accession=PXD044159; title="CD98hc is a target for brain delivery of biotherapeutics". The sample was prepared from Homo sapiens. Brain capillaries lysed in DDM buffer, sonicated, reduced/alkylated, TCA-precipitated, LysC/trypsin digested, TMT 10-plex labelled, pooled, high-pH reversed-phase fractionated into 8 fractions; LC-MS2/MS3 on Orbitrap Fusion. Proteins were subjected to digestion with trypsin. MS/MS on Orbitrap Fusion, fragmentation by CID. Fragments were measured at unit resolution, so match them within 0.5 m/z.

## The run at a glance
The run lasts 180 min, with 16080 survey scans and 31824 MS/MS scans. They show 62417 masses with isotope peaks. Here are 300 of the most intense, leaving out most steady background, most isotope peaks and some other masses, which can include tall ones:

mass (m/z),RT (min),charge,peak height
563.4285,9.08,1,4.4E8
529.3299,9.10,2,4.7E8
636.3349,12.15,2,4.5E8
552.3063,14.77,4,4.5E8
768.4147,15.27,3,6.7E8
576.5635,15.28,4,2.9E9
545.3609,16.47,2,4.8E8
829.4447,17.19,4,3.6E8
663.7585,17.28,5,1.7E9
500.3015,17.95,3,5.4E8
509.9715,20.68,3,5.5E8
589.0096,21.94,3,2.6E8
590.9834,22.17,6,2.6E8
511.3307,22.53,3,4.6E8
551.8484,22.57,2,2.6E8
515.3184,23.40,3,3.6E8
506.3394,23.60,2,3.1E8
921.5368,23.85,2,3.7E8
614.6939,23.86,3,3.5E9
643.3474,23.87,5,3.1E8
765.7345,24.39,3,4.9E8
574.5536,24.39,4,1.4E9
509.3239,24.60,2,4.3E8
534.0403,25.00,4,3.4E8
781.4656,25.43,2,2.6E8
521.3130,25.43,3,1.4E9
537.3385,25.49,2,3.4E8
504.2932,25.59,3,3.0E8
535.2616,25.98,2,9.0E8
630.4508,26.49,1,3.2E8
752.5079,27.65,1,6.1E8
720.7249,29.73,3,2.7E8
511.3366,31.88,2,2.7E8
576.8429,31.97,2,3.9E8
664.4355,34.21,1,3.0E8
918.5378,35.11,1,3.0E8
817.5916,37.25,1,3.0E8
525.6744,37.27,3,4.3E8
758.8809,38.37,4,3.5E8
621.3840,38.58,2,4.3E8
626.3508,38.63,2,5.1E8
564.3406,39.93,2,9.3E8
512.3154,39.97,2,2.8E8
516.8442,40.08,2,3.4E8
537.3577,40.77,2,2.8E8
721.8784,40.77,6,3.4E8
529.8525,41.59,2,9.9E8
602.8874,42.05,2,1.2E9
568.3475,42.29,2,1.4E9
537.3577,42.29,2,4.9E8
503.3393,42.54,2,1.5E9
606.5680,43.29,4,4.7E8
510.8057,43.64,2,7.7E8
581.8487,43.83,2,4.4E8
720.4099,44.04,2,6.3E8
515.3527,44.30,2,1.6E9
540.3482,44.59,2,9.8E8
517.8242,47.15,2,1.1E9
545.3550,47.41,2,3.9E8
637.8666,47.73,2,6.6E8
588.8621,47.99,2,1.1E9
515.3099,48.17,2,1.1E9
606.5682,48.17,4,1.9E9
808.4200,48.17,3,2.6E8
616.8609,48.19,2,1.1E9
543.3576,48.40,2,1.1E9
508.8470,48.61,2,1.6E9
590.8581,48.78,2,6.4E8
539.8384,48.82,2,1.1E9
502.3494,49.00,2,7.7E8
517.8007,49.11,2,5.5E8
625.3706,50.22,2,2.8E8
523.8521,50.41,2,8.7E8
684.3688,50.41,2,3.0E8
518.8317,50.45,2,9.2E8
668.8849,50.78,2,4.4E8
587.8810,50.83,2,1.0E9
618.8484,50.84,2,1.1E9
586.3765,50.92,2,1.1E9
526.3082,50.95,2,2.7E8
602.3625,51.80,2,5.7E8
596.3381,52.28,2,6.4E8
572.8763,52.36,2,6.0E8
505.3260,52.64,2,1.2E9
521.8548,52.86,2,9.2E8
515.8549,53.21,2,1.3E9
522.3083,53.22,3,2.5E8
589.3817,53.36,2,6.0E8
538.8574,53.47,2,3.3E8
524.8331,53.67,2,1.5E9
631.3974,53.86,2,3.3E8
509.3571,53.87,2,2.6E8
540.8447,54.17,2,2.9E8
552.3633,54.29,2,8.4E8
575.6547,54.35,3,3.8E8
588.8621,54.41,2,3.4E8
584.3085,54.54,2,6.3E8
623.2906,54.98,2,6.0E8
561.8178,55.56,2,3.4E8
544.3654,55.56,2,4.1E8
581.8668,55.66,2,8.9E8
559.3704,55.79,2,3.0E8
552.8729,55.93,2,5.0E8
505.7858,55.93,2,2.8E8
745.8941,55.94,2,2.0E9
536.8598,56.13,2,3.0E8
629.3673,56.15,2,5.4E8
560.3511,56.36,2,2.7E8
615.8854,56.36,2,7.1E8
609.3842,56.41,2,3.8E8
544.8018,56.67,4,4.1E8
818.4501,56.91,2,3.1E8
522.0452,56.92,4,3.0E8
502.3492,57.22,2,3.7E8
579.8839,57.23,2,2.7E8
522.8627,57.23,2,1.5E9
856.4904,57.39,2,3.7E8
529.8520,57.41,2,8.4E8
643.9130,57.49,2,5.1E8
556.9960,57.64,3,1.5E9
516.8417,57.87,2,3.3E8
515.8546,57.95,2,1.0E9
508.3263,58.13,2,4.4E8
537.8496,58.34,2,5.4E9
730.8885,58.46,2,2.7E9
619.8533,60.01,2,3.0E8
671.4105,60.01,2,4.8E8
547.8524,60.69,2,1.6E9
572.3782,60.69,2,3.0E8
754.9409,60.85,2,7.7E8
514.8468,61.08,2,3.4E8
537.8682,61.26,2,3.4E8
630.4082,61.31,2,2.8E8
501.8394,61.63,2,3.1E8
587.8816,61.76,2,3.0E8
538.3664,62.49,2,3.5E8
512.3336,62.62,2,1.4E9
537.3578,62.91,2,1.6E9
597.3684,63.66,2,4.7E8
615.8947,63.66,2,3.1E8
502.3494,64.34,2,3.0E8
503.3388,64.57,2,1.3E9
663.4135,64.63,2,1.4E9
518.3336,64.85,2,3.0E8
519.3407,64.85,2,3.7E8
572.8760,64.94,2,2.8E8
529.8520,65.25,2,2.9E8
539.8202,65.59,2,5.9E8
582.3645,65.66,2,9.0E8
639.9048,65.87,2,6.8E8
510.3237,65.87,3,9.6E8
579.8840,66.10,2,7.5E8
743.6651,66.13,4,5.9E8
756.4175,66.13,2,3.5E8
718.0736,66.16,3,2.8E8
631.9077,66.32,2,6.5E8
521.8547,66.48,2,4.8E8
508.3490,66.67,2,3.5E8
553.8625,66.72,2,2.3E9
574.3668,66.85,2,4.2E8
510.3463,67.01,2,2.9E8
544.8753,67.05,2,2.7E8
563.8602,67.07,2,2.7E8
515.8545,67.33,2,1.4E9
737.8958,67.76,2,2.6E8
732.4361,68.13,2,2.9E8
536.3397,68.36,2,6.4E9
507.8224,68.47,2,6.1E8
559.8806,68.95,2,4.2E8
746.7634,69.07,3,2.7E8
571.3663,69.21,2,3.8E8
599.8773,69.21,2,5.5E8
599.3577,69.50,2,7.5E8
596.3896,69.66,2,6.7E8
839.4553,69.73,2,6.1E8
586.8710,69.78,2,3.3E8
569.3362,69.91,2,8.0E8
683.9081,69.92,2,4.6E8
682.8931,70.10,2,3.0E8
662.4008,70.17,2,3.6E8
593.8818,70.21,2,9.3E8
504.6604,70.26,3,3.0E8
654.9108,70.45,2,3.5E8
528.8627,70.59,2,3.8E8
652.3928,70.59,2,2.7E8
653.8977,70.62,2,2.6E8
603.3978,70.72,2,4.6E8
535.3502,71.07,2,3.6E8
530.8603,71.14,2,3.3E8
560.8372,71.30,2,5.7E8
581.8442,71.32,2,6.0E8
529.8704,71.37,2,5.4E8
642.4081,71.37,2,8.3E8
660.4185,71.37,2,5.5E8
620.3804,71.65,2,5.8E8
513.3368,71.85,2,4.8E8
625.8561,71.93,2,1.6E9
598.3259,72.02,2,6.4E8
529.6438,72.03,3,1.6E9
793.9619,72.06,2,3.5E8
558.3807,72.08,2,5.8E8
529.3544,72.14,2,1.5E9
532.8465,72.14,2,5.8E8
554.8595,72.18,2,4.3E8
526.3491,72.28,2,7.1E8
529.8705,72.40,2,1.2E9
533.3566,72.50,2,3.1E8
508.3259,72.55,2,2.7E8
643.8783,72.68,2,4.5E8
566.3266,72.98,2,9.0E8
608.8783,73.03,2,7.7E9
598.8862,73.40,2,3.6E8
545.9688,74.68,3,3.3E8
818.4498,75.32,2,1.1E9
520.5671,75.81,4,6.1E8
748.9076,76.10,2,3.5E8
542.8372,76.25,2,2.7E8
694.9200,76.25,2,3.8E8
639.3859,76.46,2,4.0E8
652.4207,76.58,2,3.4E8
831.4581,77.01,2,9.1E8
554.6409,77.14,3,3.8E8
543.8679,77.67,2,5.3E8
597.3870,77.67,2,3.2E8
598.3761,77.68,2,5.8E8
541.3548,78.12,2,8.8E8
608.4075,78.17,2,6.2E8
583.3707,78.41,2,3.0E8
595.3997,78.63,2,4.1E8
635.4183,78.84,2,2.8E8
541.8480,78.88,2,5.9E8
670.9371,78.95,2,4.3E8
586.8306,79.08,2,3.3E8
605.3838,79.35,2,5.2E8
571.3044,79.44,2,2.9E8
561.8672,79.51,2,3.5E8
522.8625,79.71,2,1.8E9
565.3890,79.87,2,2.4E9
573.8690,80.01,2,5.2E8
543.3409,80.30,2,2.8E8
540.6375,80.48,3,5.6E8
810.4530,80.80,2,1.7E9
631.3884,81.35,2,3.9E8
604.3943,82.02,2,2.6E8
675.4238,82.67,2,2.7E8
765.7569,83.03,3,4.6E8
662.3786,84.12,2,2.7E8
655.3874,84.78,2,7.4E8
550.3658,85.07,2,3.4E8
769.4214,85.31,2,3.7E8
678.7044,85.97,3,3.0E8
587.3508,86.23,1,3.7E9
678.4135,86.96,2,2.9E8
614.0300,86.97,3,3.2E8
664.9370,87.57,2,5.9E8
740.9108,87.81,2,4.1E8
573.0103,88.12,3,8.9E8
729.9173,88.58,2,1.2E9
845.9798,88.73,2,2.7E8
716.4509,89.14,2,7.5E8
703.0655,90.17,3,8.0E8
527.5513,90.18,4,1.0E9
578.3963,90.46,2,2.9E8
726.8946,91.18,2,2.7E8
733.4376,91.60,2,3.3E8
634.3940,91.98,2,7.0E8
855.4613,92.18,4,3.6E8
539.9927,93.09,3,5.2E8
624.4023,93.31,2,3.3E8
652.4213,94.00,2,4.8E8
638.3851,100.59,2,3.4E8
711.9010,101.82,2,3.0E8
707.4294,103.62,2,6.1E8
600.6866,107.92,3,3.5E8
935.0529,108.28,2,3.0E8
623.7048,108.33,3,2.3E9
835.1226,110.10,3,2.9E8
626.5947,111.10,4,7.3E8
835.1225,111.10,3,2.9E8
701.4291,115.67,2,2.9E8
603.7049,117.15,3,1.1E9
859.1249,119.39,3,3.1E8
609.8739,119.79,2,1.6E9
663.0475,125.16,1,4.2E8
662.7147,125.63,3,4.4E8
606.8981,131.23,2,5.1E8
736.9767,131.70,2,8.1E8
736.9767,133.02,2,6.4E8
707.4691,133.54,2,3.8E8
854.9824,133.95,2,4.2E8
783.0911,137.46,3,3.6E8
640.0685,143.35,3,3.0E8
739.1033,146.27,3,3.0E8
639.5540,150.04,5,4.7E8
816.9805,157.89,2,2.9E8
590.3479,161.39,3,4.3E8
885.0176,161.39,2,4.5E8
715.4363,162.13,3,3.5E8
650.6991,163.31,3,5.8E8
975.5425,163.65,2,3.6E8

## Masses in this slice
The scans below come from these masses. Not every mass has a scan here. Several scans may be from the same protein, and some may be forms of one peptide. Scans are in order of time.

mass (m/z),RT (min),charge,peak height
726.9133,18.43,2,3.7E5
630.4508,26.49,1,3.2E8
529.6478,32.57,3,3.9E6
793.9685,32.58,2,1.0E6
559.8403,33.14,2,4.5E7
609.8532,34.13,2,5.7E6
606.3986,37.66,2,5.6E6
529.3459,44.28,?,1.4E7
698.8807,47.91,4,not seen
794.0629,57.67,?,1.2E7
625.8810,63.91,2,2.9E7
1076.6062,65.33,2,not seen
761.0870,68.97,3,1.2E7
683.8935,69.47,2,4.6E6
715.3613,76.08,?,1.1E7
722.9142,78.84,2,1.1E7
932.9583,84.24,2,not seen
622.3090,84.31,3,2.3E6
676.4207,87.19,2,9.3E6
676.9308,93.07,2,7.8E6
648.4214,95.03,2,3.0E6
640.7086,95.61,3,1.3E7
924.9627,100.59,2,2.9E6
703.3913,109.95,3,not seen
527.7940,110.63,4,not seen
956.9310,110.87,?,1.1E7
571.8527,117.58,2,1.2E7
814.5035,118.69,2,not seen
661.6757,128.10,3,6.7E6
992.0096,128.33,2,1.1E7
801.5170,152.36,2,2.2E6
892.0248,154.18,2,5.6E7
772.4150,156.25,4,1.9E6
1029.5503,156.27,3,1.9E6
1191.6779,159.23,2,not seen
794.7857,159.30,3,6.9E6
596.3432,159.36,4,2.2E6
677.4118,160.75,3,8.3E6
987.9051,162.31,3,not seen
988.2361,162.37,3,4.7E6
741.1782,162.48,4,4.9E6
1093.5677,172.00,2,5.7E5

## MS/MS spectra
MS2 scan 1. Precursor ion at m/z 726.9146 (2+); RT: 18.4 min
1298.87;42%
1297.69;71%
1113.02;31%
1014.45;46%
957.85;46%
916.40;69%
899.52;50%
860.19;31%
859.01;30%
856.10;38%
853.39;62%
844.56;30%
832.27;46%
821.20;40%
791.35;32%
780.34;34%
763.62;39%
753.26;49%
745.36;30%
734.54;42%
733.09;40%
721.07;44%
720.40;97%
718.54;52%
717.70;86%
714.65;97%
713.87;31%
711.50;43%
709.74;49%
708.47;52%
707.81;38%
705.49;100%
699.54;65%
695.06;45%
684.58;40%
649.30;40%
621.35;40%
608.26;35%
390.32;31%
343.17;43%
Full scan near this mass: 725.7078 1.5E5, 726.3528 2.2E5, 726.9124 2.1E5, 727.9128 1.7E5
Putative peptide: [TMT6plex]-IGHAHSGMGK[TMT6plex]
Certainty: highly likely
Alternative assignments: -
Matched peaks:
b1: 343.17
b4: 608.26
y4: 621.35
y5: 708.47
p-H2O++: 717.70
b5: 745.36
b6: 832.27
y7: 916.40

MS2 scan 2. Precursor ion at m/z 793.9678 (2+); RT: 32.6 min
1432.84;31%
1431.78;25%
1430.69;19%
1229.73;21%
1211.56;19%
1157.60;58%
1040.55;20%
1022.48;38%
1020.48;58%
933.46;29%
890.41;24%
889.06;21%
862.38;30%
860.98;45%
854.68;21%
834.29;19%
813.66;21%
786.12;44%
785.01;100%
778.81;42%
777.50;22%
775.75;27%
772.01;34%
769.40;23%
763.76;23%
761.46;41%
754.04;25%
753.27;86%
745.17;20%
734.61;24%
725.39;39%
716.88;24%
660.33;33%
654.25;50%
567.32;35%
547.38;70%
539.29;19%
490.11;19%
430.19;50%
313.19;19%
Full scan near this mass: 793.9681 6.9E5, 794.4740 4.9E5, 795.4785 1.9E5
Putative peptide: [TMT6plex]-SLHSATTIGNK[TMT6plex]
Certainty: almost certain
Alternative assignments: -
Matched peaks:
b2: 430.19
y2: 490.11
a3: 539.29
y3: 547.38
b3: 567.32
b4: 654.25
y4: 660.33
b5: 725.39
y5: 761.46
p-H2O++: 785.01
y6: 862.38
y7: 933.46
y8: 1020.48
b8-H2O: 1022.48
b8: 1040.55
y9: 1157.60
b10: 1211.56

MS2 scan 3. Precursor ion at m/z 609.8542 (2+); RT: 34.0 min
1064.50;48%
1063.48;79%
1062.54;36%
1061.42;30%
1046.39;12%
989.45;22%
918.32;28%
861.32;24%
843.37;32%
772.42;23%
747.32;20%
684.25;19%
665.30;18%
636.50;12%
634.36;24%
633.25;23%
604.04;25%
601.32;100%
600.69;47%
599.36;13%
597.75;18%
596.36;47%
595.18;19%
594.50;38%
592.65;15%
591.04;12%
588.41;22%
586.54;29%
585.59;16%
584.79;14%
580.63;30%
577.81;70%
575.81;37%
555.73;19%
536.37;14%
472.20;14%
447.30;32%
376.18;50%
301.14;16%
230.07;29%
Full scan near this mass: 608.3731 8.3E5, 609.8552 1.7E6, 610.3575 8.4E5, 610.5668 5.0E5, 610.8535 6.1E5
Putative peptide: [TMT6plex]-AGNNWAK[TMT6plex]
Certainty: almost certain
Alternative assignments: -
Matched peaks:
b1: 301.14
y1: 376.18
y2: 447.30
b3: 472.20
p-H2O++: 600.69
y3: 633.25
y4: 747.32
b5: 772.42
b6: 843.37
y5: 861.32
y6: 918.32

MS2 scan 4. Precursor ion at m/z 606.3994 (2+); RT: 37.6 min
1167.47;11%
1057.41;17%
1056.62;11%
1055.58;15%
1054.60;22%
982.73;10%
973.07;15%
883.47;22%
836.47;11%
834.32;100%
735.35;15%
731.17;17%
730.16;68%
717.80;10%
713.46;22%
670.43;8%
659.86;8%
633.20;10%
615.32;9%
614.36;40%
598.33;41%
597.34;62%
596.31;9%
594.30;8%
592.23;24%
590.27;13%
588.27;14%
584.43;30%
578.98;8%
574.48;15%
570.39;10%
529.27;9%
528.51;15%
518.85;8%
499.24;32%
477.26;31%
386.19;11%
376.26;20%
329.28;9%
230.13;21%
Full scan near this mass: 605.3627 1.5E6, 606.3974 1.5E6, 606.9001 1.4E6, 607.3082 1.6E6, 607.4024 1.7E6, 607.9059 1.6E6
Putative peptide: [TMT6plex]-VGLVHTK[TMT6plex]
Certainty: almost certain
Alternative assignments: -
Matched peaks:
b1: 329.28
y1: 376.26
b2: 386.19
y2: 477.26
b3: 499.24
a4: 570.39
y3-H2O: 596.31
p-H2O++: 597.34
y3: 614.36
y3 isotope: 615.32
y4: 713.46
b5: 735.35
b6: 836.47
y6: 883.47

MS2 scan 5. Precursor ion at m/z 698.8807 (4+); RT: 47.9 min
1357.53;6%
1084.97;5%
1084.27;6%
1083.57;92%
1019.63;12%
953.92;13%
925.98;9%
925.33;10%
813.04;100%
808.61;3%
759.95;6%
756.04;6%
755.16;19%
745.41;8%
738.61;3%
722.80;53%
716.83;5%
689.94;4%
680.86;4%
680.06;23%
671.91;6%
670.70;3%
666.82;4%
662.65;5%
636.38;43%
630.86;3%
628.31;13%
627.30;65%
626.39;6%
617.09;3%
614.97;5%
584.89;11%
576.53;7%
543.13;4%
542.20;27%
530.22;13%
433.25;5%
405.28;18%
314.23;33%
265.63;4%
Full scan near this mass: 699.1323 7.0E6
Putative peptide: [TMT6plex]-TPPQRPPPQGGPGQPQGMQPPGK[TMT6plex]
Certainty: highly likely
Alternative assignments: -
Matched peaks:
y3++: 265.63
y4++: 314.23
b5++: 405.28
y2: 433.25
y3: 530.22
y9++: 584.89
b9++: 614.97
y4: 627.30
y4 isotope: 628.31
b4-NH3 or b17+++: 636.38
b11++: 671.91
y13-H2O++: 745.41
y5: 755.16
y5 isotope: 756.04
b14++: 813.04
b16++: 925.98
b17++: 953.92
b18++: 1019.63
b19++: 1083.57

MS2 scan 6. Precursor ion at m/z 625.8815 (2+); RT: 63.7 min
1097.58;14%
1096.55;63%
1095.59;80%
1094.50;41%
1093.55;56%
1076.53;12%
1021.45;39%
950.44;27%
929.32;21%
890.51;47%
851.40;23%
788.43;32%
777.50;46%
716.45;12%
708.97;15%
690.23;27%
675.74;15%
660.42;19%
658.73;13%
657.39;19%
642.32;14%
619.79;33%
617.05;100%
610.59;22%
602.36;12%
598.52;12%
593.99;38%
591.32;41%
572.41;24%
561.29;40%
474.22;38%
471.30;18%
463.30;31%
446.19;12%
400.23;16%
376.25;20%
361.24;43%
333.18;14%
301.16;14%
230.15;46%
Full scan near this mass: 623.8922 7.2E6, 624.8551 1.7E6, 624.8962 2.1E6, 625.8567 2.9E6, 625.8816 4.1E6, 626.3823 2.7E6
Putative peptide: [TMT6plex]-MLSVQSK[TMT6plex]
Certainty: almost certain
Alternative assignments: -
Matched peaks:
a1: 333.18
b1: 361.24
y1: 376.25
a2 or y2-NH3: 446.19
y2: 463.30
b2: 474.22
b3: 561.29
y3: 591.32
p-H2O++: 617.05
b4-H2O: 642.32
b4: 660.42
y5: 777.50
b5: 788.43
y6: 890.51

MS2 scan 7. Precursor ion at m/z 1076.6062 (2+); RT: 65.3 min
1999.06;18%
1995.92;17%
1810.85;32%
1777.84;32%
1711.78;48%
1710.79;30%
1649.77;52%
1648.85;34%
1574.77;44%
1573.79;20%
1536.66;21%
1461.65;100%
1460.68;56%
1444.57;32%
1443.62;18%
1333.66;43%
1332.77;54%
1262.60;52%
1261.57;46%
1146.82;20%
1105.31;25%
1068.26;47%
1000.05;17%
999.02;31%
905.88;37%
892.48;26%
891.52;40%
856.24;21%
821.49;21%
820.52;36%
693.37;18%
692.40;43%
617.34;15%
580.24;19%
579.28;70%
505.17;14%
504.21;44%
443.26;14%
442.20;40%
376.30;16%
Putative peptide: [TMT6plex]-IVHIQAGQC[Carbamidomethyl]GNQIGAK[TMT6plex]
Certainty: about even
Alternative assignments: [TMT6plex]-IVHLQAGQC[Carbamidomethyl]GNQIGAK[TMT6plex] - about even
Mass alone cannot separate the I and L versions.
Matched peaks (best match):
y1: 376.30
b2: 442.20
b2 isotope: 443.26
y3: 504.21
y3 isotope: 505.17
b3: 579.28
b3 isotope: 580.24
y4: 617.34
b4: 692.40
b4 isotope: 693.37
b5: 820.52
b5 isotope: 821.49
y14++: 856.24
b6: 891.52
b6 isotope: 892.48
y15++: 905.88
y10: 1261.57
y11: 1332.77
y11 isotope: 1333.66
y12-NH3: 1443.62
y12: 1460.68
y13: 1573.79
b13: 1648.85
y14: 1710.79

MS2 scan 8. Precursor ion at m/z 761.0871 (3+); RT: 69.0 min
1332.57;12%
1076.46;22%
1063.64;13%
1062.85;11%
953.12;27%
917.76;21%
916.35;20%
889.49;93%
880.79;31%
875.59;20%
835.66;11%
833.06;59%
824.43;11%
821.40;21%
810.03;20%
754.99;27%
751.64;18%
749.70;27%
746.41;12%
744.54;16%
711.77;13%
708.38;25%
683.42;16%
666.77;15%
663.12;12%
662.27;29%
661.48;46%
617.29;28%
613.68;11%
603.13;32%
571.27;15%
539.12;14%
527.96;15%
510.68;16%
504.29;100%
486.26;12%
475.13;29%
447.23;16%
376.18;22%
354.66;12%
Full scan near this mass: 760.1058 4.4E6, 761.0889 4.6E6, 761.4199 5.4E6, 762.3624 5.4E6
Putative peptide: [TMT6plex]-EIVHIQAGQC[Carbamidomethyl]GNQIGAK[TMT6plex]
Certainty: about even
Alternative assignments: [TMT6plex]-EIVHLQAGQC[Carbamidomethyl]GNQIGAK[TMT6plex] - about even
Mass alone cannot separate the I and L versions.
Matched peaks (best match):
b4++: 354.66
y1: 376.18
y2: 447.23
b6++: 475.13
y3-H2O: 486.26
y3: 504.29
b7++: 510.68
b8++ or y8++: 539.12
b3: 571.27
b9++ or y9++: 603.13
y4: 617.29
y11++: 666.77
b10++: 683.42
b4: 708.38
b11++: 711.77
p-H2O+++: 754.99
b5: 821.40
b13++: 833.06
b14-H2O++ or b14-NH3++: 880.79
b14++: 889.49
y7: 916.35
b15++: 917.76
y8: 1076.46
y11: 1332.57

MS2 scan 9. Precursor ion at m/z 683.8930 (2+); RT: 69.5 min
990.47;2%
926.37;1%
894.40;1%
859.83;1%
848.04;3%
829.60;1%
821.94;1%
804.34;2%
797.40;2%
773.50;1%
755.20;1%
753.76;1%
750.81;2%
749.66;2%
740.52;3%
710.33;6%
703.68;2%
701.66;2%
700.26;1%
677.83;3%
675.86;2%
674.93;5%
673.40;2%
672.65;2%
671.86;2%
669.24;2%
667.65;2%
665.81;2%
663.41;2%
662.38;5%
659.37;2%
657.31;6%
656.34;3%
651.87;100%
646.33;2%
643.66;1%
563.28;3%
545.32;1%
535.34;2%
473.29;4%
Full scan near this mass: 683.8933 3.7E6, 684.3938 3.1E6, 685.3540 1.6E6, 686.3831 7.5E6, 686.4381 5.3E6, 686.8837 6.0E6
Putative peptide: [TMT6plex]-FSVM[Oxidation]PSPK[TMT6plex]
Certainty: about even
Alternative assignments: -
Matched peaks:
y2: 473.29
b3: 563.28
y4: 657.31
p-H2O++: 674.93
b4: 710.33

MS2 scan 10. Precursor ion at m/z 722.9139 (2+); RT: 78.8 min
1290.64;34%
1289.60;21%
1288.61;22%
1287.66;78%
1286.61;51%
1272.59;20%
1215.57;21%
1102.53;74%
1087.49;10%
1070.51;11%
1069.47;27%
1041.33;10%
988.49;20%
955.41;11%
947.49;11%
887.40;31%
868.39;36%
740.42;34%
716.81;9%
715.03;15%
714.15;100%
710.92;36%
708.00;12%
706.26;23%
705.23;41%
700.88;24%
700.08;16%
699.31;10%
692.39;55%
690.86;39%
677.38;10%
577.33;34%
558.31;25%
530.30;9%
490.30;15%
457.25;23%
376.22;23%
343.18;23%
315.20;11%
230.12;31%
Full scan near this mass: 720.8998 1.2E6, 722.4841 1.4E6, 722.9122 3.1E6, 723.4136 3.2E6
Putative peptide: [TMT6plex]-INTFYSNK[TMT6plex]
Certainty: almost certain
Alternative assignments: -
Matched peaks:
a1: 315.20
b1: 343.18
y1: 376.22
b2: 457.25
y2: 490.30
a3: 530.30
b3: 558.31
y3: 577.33
a4: 677.38
b4: 705.23
b4 isotope: 706.26
p-H2O++: 714.15
y4: 740.42
b5: 868.39
y5: 887.40
b6: 955.41
y6: 988.49
b7: 1069.47
b7 isotope: 1070.51
y7: 1102.53

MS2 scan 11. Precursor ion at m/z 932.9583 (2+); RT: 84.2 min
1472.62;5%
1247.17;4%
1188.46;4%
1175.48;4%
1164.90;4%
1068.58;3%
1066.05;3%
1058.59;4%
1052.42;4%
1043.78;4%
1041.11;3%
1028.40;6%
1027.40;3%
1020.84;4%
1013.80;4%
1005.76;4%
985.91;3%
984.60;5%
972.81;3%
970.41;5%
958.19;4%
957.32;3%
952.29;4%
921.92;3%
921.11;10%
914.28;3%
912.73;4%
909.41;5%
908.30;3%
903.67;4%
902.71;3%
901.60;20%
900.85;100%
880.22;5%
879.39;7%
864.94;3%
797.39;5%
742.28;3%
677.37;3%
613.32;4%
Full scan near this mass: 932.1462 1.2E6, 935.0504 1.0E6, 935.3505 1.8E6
Putative peptide: [TMT6plex]-VASFYC[Carbamidomethyl]AC[Carbamidomethyl]PM[Oxidation]GK[TMT6plex]
Certainty: highly likely
Alternative assignments: -
Matched peaks:
y4: 677.37
b5: 797.39
y6: 908.30
b6: 957.32
b7: 1028.40
y7: 1068.58
b8: 1188.46

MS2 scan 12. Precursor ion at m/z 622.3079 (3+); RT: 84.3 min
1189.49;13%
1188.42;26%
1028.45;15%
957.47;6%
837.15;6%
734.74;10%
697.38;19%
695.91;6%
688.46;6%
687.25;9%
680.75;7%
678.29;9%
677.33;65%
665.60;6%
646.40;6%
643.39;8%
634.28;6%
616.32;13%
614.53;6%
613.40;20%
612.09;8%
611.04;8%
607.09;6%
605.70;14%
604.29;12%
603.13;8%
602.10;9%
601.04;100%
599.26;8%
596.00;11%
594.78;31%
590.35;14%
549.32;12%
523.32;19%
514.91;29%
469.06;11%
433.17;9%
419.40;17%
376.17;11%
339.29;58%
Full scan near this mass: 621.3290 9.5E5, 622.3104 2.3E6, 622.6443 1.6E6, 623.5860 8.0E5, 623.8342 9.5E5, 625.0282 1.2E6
The same neutral mass as scan 11, in a different charge state and at about the same time. Recurring here: scan 11's b6, b7, b8 and y4.
Putative peptide: [TMT6plex]-VASFYC[Carbamidomethyl]AC[Carbamidomethyl]PM[Oxidation]GK[TMT6plex]
Certainty: almost certain
Alternative assignments: -
Matched peaks:
y4++: 339.29
y1: 376.17
y5++: 419.40
y2: 433.17
b7++: 514.91
b8++: 594.78
b4: 634.28
b9++: 643.39
y4: 677.33
y4 isotope: 678.29
y9-H2O++: 680.75
b6: 957.47
b7: 1028.45
b8: 1188.42
b8 isotope: 1189.49

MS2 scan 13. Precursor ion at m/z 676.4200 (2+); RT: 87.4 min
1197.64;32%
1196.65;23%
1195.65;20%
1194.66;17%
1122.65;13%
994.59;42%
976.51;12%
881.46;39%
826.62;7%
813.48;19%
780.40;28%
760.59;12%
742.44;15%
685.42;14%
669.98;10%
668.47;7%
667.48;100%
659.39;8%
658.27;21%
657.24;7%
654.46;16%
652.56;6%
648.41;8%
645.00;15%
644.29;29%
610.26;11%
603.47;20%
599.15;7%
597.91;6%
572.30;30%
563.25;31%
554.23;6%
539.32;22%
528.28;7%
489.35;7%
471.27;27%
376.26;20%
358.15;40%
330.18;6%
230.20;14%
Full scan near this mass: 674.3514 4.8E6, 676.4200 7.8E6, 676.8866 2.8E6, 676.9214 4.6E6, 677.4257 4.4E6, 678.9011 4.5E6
Putative peptide: [TMT6plex]-QLTLGAYK[TMT6plex]
Certainty: almost certain
Alternative assignments: -
Matched peaks:
a1: 330.18
b1: 358.15
y1: 376.26
b2: 471.27
y2: 539.32
b3-H2O: 554.23
b3: 572.30
y3: 610.26
b4: 685.42
b5: 742.44
y5: 780.40
b6: 813.48
y6: 881.46
b7: 976.51
y7: 994.59

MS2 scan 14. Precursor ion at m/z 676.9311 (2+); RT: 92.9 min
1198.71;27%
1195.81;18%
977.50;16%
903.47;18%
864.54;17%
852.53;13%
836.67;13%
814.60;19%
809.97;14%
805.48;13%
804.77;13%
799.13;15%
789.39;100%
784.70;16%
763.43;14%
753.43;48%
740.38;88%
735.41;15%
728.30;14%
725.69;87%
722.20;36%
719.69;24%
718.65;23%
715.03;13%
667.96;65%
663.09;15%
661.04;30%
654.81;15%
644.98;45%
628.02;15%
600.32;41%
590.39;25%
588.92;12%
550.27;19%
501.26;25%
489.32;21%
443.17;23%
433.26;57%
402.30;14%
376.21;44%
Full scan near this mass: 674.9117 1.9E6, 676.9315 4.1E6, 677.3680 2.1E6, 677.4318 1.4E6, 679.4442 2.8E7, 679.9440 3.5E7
Putative peptide: [TMT6plex]-GTLVYTIK[TMT6plex]
Certainty: almost certain
Alternative assignments: -
Matched peaks:
y1: 376.21
y2: 489.32
b3: 501.26
y3: 590.39
b4: 600.32
p-H2O++: 667.96
y4-H2O or a5: 735.41
y4: 753.43
b5: 763.43
y5: 852.53
b6: 864.54
b7: 977.50

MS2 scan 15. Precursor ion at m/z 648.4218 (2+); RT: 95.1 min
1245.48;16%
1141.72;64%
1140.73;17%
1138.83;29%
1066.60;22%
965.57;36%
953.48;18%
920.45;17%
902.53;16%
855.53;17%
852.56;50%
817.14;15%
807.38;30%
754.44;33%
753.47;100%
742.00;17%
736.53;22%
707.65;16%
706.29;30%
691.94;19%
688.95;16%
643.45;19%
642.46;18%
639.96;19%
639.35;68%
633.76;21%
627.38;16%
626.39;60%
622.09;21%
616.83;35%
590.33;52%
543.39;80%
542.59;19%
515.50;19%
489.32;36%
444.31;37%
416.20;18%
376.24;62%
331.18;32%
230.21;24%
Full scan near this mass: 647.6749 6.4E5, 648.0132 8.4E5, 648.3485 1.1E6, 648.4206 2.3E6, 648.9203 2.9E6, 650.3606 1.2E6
Relative to scan 14, this peptide measures about 57.02 Da lighter. Recurring here: scan 14's y1, y2, y3, y4 and y5. Moved by the same mass: scan 14's b3 to 444.31 (b2 here), b4 to 543.39 (b3 here), b5 to 706.29 (b4 here), b6 to 807.38 (b5 here), b7 to 920.45 (b6 here).
Putative peptide: [TMT6plex]-TLVYTIK[TMT6plex]
Certainty: almost certain
Alternative assignments: -
Matched peaks:
b1: 331.18
y1: 376.24
a2: 416.20
b2: 444.31
y2: 489.32
b3: 543.39
y3: 590.33
p-H2O++: 639.35
b4: 706.29
y4: 753.47
y4 isotope: 754.44
b5: 807.38
y5: 852.56
b6-H2O: 902.53
b6: 920.45
y6: 965.57

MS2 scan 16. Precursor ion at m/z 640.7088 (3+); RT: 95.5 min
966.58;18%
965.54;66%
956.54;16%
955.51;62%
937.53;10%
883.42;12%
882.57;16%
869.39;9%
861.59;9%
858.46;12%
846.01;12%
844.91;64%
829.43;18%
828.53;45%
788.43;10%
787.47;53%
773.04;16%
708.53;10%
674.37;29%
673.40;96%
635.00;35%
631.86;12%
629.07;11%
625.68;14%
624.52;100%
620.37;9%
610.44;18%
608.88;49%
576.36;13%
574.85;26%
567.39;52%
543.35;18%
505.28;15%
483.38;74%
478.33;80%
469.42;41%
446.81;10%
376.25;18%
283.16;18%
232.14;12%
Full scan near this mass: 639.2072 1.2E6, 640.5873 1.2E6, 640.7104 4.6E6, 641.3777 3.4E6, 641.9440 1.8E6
Putative peptide: [TMT6plex]-SLIVWHPANPAEK[TMT6plex]
Certainty: almost certain
Alternative assignments: -
Matched peaks:
y1: 376.25
y7++: 478.33
b6++: 483.38
y2: 505.28
b3: 543.35
b8++: 567.39
y3: 576.36
b9++: 624.52
p-H2O+++: 635.00
y4: 673.40
y4 isotope: 674.37
b11++: 708.53
b12++: 773.04
y5: 787.47
y5 isotope: 788.43
b5: 828.53
b5 isotope: 829.43
y6: 858.46
y7-H2O or a6: 937.53
y7: 955.51
y7 isotope: 956.54
b6: 965.54
b6 isotope: 966.58

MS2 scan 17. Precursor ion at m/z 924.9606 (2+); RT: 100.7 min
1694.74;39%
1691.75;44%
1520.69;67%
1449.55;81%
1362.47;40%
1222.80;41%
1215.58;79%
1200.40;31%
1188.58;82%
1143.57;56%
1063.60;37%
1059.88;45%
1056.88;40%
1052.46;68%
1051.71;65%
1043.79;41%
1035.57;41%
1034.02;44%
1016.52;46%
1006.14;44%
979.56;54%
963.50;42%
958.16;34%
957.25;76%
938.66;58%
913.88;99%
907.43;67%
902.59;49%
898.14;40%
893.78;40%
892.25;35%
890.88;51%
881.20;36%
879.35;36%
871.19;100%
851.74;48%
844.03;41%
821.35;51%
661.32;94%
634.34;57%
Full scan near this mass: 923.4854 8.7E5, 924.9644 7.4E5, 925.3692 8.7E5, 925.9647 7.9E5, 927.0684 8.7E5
Compared with scan 12, this peptide measures about 16.00 Da lighter. Recurring here: that scan's b4 and b8. Moved by the same mass: scan 12's y4 to 661.32.
Putative peptide: [TMT6plex]-VASFYC[Carbamidomethyl]AC[Carbamidomethyl]PMGK[TMT6plex]
Certainty: almost certain
Alternative assignments: -
Matched peaks:
b4: 634.34
y4: 661.32
y5: 821.35
y6: 892.25
y7: 1052.46
b8: 1188.58
y8: 1215.58
y9: 1362.47
y10: 1449.55
y11: 1520.69

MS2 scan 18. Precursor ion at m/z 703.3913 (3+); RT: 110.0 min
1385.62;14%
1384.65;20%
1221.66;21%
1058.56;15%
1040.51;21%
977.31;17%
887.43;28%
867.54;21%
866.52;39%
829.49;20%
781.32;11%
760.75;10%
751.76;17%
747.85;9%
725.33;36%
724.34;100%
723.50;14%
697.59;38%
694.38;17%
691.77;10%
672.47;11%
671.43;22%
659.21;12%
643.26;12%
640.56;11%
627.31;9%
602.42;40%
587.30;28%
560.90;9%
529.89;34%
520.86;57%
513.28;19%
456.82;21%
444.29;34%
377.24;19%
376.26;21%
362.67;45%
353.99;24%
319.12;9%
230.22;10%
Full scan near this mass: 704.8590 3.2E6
Putative peptide: [TMT6plex]-FPLIEQTYYPNHK[TMT6plex]
Certainty: almost certain
Alternative assignments: -
Matched peaks:
y4++: 362.67
y1: 376.26
y5++: 444.29
y2: 513.28
b7-H2O++: 520.86
b7++: 529.89
b3: 587.30
b8-H2O++: 602.42
y3: 627.31
y8++: 640.56
p-H2O+++: 697.59
y4: 724.34
y4 isotope: 725.33
b5: 829.49
y12++: 866.52
y5: 887.43
b7-H2O: 1040.51
b7: 1058.56
b8: 1221.66
b9: 1384.65
b9 isotope: 1385.62

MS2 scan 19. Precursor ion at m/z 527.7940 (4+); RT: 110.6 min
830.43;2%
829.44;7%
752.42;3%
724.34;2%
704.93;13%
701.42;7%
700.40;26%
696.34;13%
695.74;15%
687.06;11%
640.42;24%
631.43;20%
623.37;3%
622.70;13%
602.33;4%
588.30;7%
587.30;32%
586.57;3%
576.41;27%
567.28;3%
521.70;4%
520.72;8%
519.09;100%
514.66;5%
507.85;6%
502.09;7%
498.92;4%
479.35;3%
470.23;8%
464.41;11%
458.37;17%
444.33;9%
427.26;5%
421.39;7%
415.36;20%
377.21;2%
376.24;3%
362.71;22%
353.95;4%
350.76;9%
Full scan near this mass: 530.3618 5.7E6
Same neutral mass as scan 18, in a different charge state. The peaks in common include that scan's b3, b5, y1, y4, y4++, y5++ and y8++.
Putative peptide: [TMT6plex]-FPLIEQTYYPNHK[TMT6plex]
Certainty: almost certain
Alternative assignments: -
Matched peaks:
b4++ or y6+++: 350.76
y4++: 362.71
y1: 376.24
b5++: 415.36
y5++: 444.33
b6-H2O++ or y9+++: 470.23
b6++: 479.35
y7++: 576.41
b3: 587.30
b3 isotope: 588.30
y8-H2O++: 631.43
y8++: 640.42
b4: 700.40
b4 isotope: 701.42
y9++: 704.93
y4: 724.34
b5: 829.44
b5 isotope: 830.43

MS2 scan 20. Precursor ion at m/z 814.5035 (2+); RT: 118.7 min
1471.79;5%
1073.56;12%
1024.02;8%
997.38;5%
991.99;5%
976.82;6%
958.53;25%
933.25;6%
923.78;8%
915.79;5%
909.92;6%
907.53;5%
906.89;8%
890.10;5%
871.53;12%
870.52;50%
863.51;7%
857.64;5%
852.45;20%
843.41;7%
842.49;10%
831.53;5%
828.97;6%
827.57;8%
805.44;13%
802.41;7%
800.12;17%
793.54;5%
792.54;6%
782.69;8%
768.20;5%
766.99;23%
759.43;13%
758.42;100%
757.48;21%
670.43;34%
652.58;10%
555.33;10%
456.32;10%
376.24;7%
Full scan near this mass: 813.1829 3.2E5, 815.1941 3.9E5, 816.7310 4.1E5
Putative peptide: [TMT6plex]-LLVDSLPPSTK[TMT6plex]
Certainty: almost certain
Alternative assignments: -
Matched peaks:
y1: 376.24
b2: 456.32
b3: 555.33
b4: 670.43
b5: 757.48
y5: 758.42
y5 isotope: 759.43
p-H2O++: 805.44
a6: 842.49
b6-H2O: 852.45
b6: 870.52
y6: 871.53
y7: 958.53
y8: 1073.56

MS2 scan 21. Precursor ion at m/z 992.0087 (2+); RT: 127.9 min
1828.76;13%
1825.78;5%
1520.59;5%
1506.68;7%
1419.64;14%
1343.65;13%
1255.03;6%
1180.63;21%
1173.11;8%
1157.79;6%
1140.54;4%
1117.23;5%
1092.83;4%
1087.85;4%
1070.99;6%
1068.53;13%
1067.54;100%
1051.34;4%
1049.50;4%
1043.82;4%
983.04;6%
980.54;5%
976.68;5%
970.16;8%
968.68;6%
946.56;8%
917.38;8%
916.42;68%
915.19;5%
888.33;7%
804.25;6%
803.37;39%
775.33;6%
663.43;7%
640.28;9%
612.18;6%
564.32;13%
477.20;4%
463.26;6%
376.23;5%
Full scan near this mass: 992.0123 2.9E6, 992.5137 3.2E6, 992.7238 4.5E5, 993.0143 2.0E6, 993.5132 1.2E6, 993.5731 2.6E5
Putative peptide: [TMT6plex]-SC[Carbamidomethyl]YYLPC[Carbamidomethyl]FVTSK[TMT6plex]
Certainty: almost certain
Alternative assignments: -
Matched peaks:
y1: 376.23
y2: 463.26
b2: 477.20
y3: 564.32
a3: 612.18
b3: 640.28
y4: 663.43
a4: 775.33
b4: 803.37
b4 isotope: 804.25
a5: 888.33
b5: 916.42
b5 isotope: 917.38
p-H2O++: 983.04
y7-H2O: 1049.50
y7: 1067.54
y7 isotope: 1068.53
y8: 1180.63
y9: 1343.65
b9: 1419.64
y10: 1506.68
b10: 1520.59

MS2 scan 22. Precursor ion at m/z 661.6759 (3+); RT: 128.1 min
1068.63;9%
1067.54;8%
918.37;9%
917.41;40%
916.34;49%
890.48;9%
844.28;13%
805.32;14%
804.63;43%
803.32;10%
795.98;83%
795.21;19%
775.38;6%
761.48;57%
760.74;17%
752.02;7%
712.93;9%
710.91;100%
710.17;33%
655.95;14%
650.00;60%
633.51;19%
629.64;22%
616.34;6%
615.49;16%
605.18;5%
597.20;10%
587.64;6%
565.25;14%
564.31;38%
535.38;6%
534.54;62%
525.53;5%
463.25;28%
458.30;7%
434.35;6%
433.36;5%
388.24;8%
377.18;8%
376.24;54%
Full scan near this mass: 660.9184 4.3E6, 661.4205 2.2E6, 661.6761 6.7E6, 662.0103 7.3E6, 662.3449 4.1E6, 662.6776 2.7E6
Same neutral mass as scan 21, at another charge and at about the same time. Shared peaks include scan 21's b4, b5, y1, y2, y3 and y7.
Putative peptide: [TMT6plex]-SC[Carbamidomethyl]YYLPC[Carbamidomethyl]FVTSK[TMT6plex]
Certainty: highly likely
Alternative assignments: -
Matched peaks:
y1: 376.24
y1 isotope: 377.18
y2: 463.25
y7++: 534.54
y3: 564.31
y3 isotope: 565.25
p-H2O+++: 655.95
b9++: 710.17
b10-H2O++: 752.02
b10++: 760.74
a4: 775.38
b4: 803.32
b11++: 804.63
b5: 916.34
y7: 1067.54

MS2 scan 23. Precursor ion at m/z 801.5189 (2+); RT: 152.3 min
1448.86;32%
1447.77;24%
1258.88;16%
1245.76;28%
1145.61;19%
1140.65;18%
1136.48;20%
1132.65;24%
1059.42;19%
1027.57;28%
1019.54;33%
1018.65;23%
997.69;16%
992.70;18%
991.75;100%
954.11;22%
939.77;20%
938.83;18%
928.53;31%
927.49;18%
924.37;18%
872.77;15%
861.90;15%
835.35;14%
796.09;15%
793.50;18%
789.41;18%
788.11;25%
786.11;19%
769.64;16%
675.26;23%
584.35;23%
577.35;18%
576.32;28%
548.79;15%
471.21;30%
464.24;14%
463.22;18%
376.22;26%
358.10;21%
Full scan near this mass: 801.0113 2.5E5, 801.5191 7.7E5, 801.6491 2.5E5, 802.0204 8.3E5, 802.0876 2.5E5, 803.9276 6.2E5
Putative peptide: [TMT6plex]-QLITELVISK[TMT6plex]
Certainty: almost certain
Alternative assignments: -
Matched peaks:
b1: 358.10
y1: 376.22
y2: 463.22
b2: 471.21
y3: 576.32
b3: 584.35
y4: 675.26
b6: 927.49
y7: 1018.65

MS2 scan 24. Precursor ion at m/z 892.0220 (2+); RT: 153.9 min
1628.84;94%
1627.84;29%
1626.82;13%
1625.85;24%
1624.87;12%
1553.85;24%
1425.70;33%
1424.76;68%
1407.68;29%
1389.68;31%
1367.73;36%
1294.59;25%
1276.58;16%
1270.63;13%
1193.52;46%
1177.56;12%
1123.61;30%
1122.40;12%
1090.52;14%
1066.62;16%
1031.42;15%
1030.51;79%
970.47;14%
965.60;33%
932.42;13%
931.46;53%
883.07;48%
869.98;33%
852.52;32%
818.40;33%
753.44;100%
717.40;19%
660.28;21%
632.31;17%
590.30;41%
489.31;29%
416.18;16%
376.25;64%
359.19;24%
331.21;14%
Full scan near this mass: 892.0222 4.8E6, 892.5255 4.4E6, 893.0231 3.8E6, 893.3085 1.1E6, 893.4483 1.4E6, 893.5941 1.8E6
Compared with scan 14, the neutral mass is about 430.18 Da heavier. Recurring here: scan 14's y1, y2, y3, y4 and y5. Moved by the same mass: that scan's b3 to 931.46 (b7 here), b4 to 1030.51 (b8 here), b5 to 1193.52 (b9 here), b6 to 1294.59 (b10 here), b7 to 1407.68 (b11 here).
Putative peptide: [TMT6plex]-EGPFGTLVYTIK[TMT6plex]
Certainty: almost certain
Alternative assignments: -
Matched peaks:
a1: 331.21
b1: 359.19
y1: 376.25
b2: 416.18
y2: 489.31
y3: 590.30
a4: 632.31
b4: 660.28
b5: 717.40
y4: 753.44
b6: 818.40
y5: 852.52
p-H2O++: 883.07
b7: 931.46
b7 isotope: 932.42
y6: 965.60
b8: 1030.51
b8 isotope: 1031.42
y7: 1066.62
y8: 1123.61
b9: 1193.52
y9: 1270.63
b10-H2O: 1276.58
b10: 1294.59
y10: 1367.73
b11-H2O: 1389.68
b11: 1407.68
y11: 1424.76
y11 isotope: 1425.70

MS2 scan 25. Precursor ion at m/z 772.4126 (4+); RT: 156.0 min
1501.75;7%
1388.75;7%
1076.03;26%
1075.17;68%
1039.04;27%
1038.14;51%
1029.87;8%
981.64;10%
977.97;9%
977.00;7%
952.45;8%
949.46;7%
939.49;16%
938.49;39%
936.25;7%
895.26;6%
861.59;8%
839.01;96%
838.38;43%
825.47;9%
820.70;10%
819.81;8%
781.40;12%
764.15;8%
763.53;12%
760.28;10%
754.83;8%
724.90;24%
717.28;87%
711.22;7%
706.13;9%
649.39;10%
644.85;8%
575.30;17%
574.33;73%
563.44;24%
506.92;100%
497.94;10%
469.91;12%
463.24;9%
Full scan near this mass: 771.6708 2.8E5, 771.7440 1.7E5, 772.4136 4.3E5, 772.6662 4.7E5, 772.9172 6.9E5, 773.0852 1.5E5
Putative peptide: [TMT6plex]-SSAVPPGLPVYLDLC[Carbamidomethyl]YIPNHSNSK[TMT6plex]
Certainty: almost certain
Alternative assignments: -
Matched peaks:
y2: 463.24
b8++: 469.91
y7++: 506.92
y8++: 563.44
b4: 574.33
b4 isotope: 575.30
y9++: 644.85
b11++: 649.39
b12++: 706.13
y16+++: 717.28
y10++: 724.90
b13++: 763.53
y11++: 781.40
b14++: 819.81
b7: 825.47
y12++: 839.01
b8: 938.49
b8 isotope: 939.49
y14++: 977.00
b16++: 981.64
b17++: 1038.14
y16++: 1075.17

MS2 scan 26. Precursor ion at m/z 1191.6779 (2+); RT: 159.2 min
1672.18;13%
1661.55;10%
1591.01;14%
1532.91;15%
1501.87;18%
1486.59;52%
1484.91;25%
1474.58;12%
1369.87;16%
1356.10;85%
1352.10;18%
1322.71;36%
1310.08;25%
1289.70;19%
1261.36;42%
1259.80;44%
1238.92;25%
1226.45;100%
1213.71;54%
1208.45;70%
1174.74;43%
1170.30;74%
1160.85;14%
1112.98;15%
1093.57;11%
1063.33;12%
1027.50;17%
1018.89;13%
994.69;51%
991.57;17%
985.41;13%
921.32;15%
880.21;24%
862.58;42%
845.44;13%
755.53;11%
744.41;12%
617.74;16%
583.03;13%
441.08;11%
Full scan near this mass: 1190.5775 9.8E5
Putative peptide: [TMT6plex]-VPSPSALLVDNPTPFGNAK[TMT6plex]
Certainty: highly likely
Alternative assignments: -
Matched peaks:
y6-NH3: 845.44
y6: 862.58
b8: 994.69
y18++: 1027.50
y9: 1174.74
y10: 1289.70
b11: 1322.71
y12-NH3: 1484.91
y12: 1501.87

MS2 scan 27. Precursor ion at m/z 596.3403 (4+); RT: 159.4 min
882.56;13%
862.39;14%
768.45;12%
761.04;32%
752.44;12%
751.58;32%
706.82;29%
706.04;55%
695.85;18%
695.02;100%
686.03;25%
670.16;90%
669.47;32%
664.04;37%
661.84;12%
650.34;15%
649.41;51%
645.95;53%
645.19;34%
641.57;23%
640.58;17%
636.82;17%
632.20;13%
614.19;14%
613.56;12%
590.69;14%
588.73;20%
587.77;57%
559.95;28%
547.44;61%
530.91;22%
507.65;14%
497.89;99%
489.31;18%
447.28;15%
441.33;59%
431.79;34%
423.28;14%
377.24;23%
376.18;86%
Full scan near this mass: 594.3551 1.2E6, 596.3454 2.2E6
Putative peptide: [TMT6plex]-VPSPSALLVDNPTPFGNAK[TMT6plex]
Certainty: almost certain
Alternative assignments: -
Matched peaks:
y1: 376.18
y1 isotope: 377.24
y6++: 431.79
y2: 447.28
y8++: 530.91
b9++: 547.44
y9++: 587.77
y10++: 645.19
b11++: 661.84
y11++: 695.02
y12++: 751.58
b13++: 761.04
b6: 768.45
y6: 862.39

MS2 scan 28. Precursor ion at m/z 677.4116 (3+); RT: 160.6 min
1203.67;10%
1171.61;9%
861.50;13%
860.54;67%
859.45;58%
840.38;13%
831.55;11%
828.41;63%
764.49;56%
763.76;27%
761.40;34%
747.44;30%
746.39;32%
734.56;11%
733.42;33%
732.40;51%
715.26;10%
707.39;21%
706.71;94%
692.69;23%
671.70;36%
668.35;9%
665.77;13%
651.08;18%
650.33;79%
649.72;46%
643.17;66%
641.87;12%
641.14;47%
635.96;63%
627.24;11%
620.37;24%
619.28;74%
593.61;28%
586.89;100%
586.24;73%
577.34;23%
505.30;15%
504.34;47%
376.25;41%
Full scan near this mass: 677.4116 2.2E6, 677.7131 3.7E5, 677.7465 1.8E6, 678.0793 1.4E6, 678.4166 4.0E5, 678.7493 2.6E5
Putative peptide: not identified

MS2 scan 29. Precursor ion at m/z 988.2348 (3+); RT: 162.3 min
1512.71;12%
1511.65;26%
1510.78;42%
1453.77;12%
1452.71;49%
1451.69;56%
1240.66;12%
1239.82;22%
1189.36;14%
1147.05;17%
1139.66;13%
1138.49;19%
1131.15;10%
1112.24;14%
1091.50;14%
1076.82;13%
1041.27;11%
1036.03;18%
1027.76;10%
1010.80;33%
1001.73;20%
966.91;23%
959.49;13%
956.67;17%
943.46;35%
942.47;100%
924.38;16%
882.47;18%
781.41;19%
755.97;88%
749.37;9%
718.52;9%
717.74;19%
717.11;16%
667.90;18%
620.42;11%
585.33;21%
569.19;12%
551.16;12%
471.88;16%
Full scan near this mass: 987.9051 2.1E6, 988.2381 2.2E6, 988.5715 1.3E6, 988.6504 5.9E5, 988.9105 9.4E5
Putative peptide: [TMT6plex]-IEIPVTPTGQSVPSSPSIPGTPTLK[TMT6plex] as its M+1 isotope
Certainty: more likely than not
Alternative assignments: [TMT6plex]-IEIPVTPTGQ[Deamidated]SVPSSPSIPGTPTLK[TMT6plex] - less likely
The 1 Da shift has two readings: isotope or deamidation.
Matched peaks (best match):
y7++: 471.88
b3: 585.33
y10++: 620.42
y13++: 755.97
b5: 781.41
b6: 882.47
y7: 942.47
y7 isotope: 943.46
b18-H2O++: 1001.73
b18++: 1010.80
y20++: 1091.50
b21++: 1138.49
y22++: 1189.36
y10: 1239.82
y10 isotope: 1240.66
b12: 1451.69
b12 isotope: 1452.71
y13: 1510.78
y13 isotope: 1511.65

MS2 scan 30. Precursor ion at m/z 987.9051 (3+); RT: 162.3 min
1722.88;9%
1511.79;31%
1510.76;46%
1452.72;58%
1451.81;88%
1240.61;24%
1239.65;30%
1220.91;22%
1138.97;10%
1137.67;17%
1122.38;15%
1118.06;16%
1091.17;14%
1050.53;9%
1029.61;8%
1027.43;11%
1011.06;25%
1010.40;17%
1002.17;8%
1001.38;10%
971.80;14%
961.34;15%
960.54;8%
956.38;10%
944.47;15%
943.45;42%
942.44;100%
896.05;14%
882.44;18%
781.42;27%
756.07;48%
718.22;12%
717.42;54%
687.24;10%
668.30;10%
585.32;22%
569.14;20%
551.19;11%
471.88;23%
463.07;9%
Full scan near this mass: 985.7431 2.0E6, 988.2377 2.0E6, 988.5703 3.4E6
Putative peptide: [TMT6plex]-IEIPVTPTGQSVPSSPSIPGTPTLK[TMT6plex]
Certainty: highly likely
Alternative assignments: -
Matched peaks:
y7++: 471.88
b3: 585.32
y4: 687.24
b12-H2O++: 717.42
y13++: 756.07
b5: 781.42
b6: 882.44
y7: 942.44
y7 isotope: 943.45
b18-H2O++: 1001.38
b18++: 1011.06
b19-H2O++ or b19-NH3++: 1050.53
y20++: 1091.17
b9: 1137.67
y10: 1239.65
y10 isotope: 1240.61
b12: 1451.81
b12 isotope: 1452.72
y13: 1510.76
y13 isotope: 1511.79
b15: 1722.88

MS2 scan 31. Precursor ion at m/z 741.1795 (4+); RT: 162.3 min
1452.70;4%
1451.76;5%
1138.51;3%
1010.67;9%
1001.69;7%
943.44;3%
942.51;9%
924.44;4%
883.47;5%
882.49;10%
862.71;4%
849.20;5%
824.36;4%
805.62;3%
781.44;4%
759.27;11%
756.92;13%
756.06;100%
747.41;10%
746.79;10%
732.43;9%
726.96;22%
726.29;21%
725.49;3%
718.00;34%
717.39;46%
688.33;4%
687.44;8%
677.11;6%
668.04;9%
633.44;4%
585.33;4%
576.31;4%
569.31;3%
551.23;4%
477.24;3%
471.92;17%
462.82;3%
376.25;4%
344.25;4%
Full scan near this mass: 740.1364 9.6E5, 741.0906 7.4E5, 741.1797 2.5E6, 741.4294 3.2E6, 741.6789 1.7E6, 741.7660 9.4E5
Same neutral mass as scan 30, at another charge and at about the same time. Recurring here: that scan's b5, b6, b12, b18++, y4, y7, y7++ and y13++.
Putative peptide: [TMT6plex]-IEIPVTPTGQSVPSSPSIPGTPTLK[TMT6plex]
Certainty: highly likely
Alternative assignments: -
Matched peaks:
y4++: 344.25
y1: 376.25
y7++: 471.92
b9++: 569.31
b3: 585.33
y4: 687.44
y4 isotope: 688.33
b12-H2O++: 717.39
b12++: 726.29
y13-H2O++: 746.79
y13++: 756.06
b5: 781.44
y14++: 805.62
y15++: 849.20
b6: 882.49
b6 isotope: 883.47
y7-H2O: 924.44
y7: 942.51
y7 isotope: 943.44
b18-H2O++: 1001.69
b18++: 1010.67
b12: 1451.76
b12 isotope: 1452.70

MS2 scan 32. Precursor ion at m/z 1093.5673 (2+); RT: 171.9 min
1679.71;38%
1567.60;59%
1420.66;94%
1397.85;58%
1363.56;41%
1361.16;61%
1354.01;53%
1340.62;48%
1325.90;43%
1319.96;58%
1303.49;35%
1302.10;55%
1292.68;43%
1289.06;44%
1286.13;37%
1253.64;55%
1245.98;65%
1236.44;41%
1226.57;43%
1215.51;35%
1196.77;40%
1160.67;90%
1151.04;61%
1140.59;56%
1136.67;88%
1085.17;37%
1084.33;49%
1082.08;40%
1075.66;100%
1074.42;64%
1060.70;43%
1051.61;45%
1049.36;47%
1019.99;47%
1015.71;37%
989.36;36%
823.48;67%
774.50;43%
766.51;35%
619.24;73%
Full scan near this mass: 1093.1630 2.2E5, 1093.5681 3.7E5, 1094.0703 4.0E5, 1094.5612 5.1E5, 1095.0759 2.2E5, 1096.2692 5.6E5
Putative peptide: [TMT6plex]-FLEFGPENC[Carbamidomethyl]TSWIK[TMT6plex]
Certainty: highly likely
Alternative assignments: -
Matched peaks:
b3: 619.24
b4: 766.51
b5: 823.48
b7: 1049.36
p-H2O++: 1084.33
y9: 1363.56
y10: 1420.66
y11: 1567.60

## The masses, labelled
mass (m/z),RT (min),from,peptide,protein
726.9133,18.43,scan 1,[TMT6plex]-IGHAHSGMGK[TMT6plex],SYN2
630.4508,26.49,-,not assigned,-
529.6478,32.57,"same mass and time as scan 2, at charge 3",[TMT6plex]-SLHSATTIGNK[TMT6plex],HCFC1
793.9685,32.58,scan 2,[TMT6plex]-SLHSATTIGNK[TMT6plex],HCFC1
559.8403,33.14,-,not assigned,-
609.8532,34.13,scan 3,[TMT6plex]-AGNNWAK[TMT6plex],TUBB4A (or a close relative)
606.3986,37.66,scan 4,[TMT6plex]-VGLVHTK[TMT6plex],SH3BP4
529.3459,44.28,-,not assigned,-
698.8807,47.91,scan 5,[TMT6plex]-TPPQRPPPQGGPGQPQGMQPPGK[TMT6plex],SYN2
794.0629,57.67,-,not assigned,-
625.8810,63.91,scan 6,[TMT6plex]-MLSVQSK[TMT6plex],TUBB4A
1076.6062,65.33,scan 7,[TMT6plex]-IVHIQAGQC[Carbamidomethyl]GNQIGAK[TMT6plex] (I or L uncertain),TUBB4A (or a close relative)
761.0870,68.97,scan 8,[TMT6plex]-EIVHIQAGQC[Carbamidomethyl]GNQIGAK[TMT6plex] (I or L uncertain),TUBB4A (or a close relative)
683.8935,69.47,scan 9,[TMT6plex]-FSVM[Oxidation]PSPK[TMT6plex] (uncertain),"TUBB2A (or a close relative), if the peptide is right"
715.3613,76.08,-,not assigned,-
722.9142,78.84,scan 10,[TMT6plex]-INTFYSNK[TMT6plex],HSP90AA1 (or a close relative)
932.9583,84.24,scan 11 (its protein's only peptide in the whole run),[TMT6plex]-VASFYC[Carbamidomethyl]AC[Carbamidomethyl]PM[Oxidation]GK[TMT6plex],NOTCH3 (rests on one peptide)
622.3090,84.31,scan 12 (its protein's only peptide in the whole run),[TMT6plex]-VASFYC[Carbamidomethyl]AC[Carbamidomethyl]PM[Oxidation]GK[TMT6plex],NOTCH3 (rests on one peptide)
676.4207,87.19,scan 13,[TMT6plex]-QLTLGAYK[TMT6plex],YEATS4
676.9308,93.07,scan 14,[TMT6plex]-GTLVYTIK[TMT6plex],TIMP3
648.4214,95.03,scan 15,[TMT6plex]-TLVYTIK[TMT6plex],TIMP3
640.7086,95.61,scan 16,[TMT6plex]-SLIVWHPANPAEK[TMT6plex],MAP1B
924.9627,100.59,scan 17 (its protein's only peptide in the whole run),[TMT6plex]-VASFYC[Carbamidomethyl]AC[Carbamidomethyl]PMGK[TMT6plex],NOTCH3 (rests on one peptide)
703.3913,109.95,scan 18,[TMT6plex]-FPLIEQTYYPNHK[TMT6plex],SYN2
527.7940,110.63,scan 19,[TMT6plex]-FPLIEQTYYPNHK[TMT6plex],SYN2
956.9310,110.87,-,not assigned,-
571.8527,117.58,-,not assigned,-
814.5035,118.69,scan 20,[TMT6plex]-LLVDSLPPSTK[TMT6plex],TLN2
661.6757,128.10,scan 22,[TMT6plex]-SC[Carbamidomethyl]YYLPC[Carbamidomethyl]FVTSK[TMT6plex],TIMP3
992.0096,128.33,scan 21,[TMT6plex]-SC[Carbamidomethyl]YYLPC[Carbamidomethyl]FVTSK[TMT6plex],TIMP3
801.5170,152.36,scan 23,[TMT6plex]-QLITELVISK[TMT6plex],SYN2
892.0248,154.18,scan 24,[TMT6plex]-EGPFGTLVYTIK[TMT6plex],TIMP3
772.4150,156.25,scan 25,[TMT6plex]-SSAVPPGLPVYLDLC[Carbamidomethyl]YIPNHSNSK[TMT6plex],MAP1B
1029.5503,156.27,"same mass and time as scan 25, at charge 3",[TMT6plex]-SSAVPPGLPVYLDLC[Carbamidomethyl]YIPNHSNSK[TMT6plex],MAP1B
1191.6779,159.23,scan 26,[TMT6plex]-VPSPSALLVDNPTPFGNAK[TMT6plex],SH3BP4
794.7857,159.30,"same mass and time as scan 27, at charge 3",[TMT6plex]-VPSPSALLVDNPTPFGNAK[TMT6plex],SH3BP4
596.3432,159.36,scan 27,[TMT6plex]-VPSPSALLVDNPTPFGNAK[TMT6plex],SH3BP4
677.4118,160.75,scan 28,not assigned,-
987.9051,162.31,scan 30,[TMT6plex]-IEIPVTPTGQSVPSSPSIPGTPTLK[TMT6plex],PCIF1
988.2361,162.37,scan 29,[TMT6plex]-IEIPVTPTGQSVPSSPSIPGTPTLK[TMT6plex] as its M+1 isotope (uncertain),PCIF1
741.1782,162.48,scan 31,[TMT6plex]-IEIPVTPTGQSVPSSPSIPGTPTLK[TMT6plex],PCIF1
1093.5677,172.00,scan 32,[TMT6plex]-FLEFGPENC[Carbamidomethyl]TSWIK[TMT6plex],CRNKL1

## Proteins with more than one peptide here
- Scans 1, 5, 18, 19 and 23: 4 peptides of Synapsin-2 (SYN2, Q92777). These scans cover residues 244-256, 270-279, 404-413 and 448-470 of its 582 residues.
- Scans 3, 6, 7 and 8: 4 peptides of Tubulin beta-4A chain (TUBB4A, P04350). These scans cover residues 3-19, 97-103 and 330-336 of its 444 residues. 3 of the peptides could also come from a close relative.
- Scans 4, 26 and 27: 2 peptides of SH3 domain-binding protein 4 (SH3BP4, Q9P0V3). These scans cover residues 40-58 and 711-717 of its 963 residues.
- Scans 14, 15, 21, 22 and 24: 4 peptides of Metalloproteinase inhibitor 3 (TIMP3, P35625). These scans cover residues 54-65 and 149-160 of its 211 residues.
- Scans 16 and 25: 2 peptides of Microtubule-associated protein 1B (MAP1B, P46821). These scans cover residues 471-483 and 2347-2370 of its 2468 residues.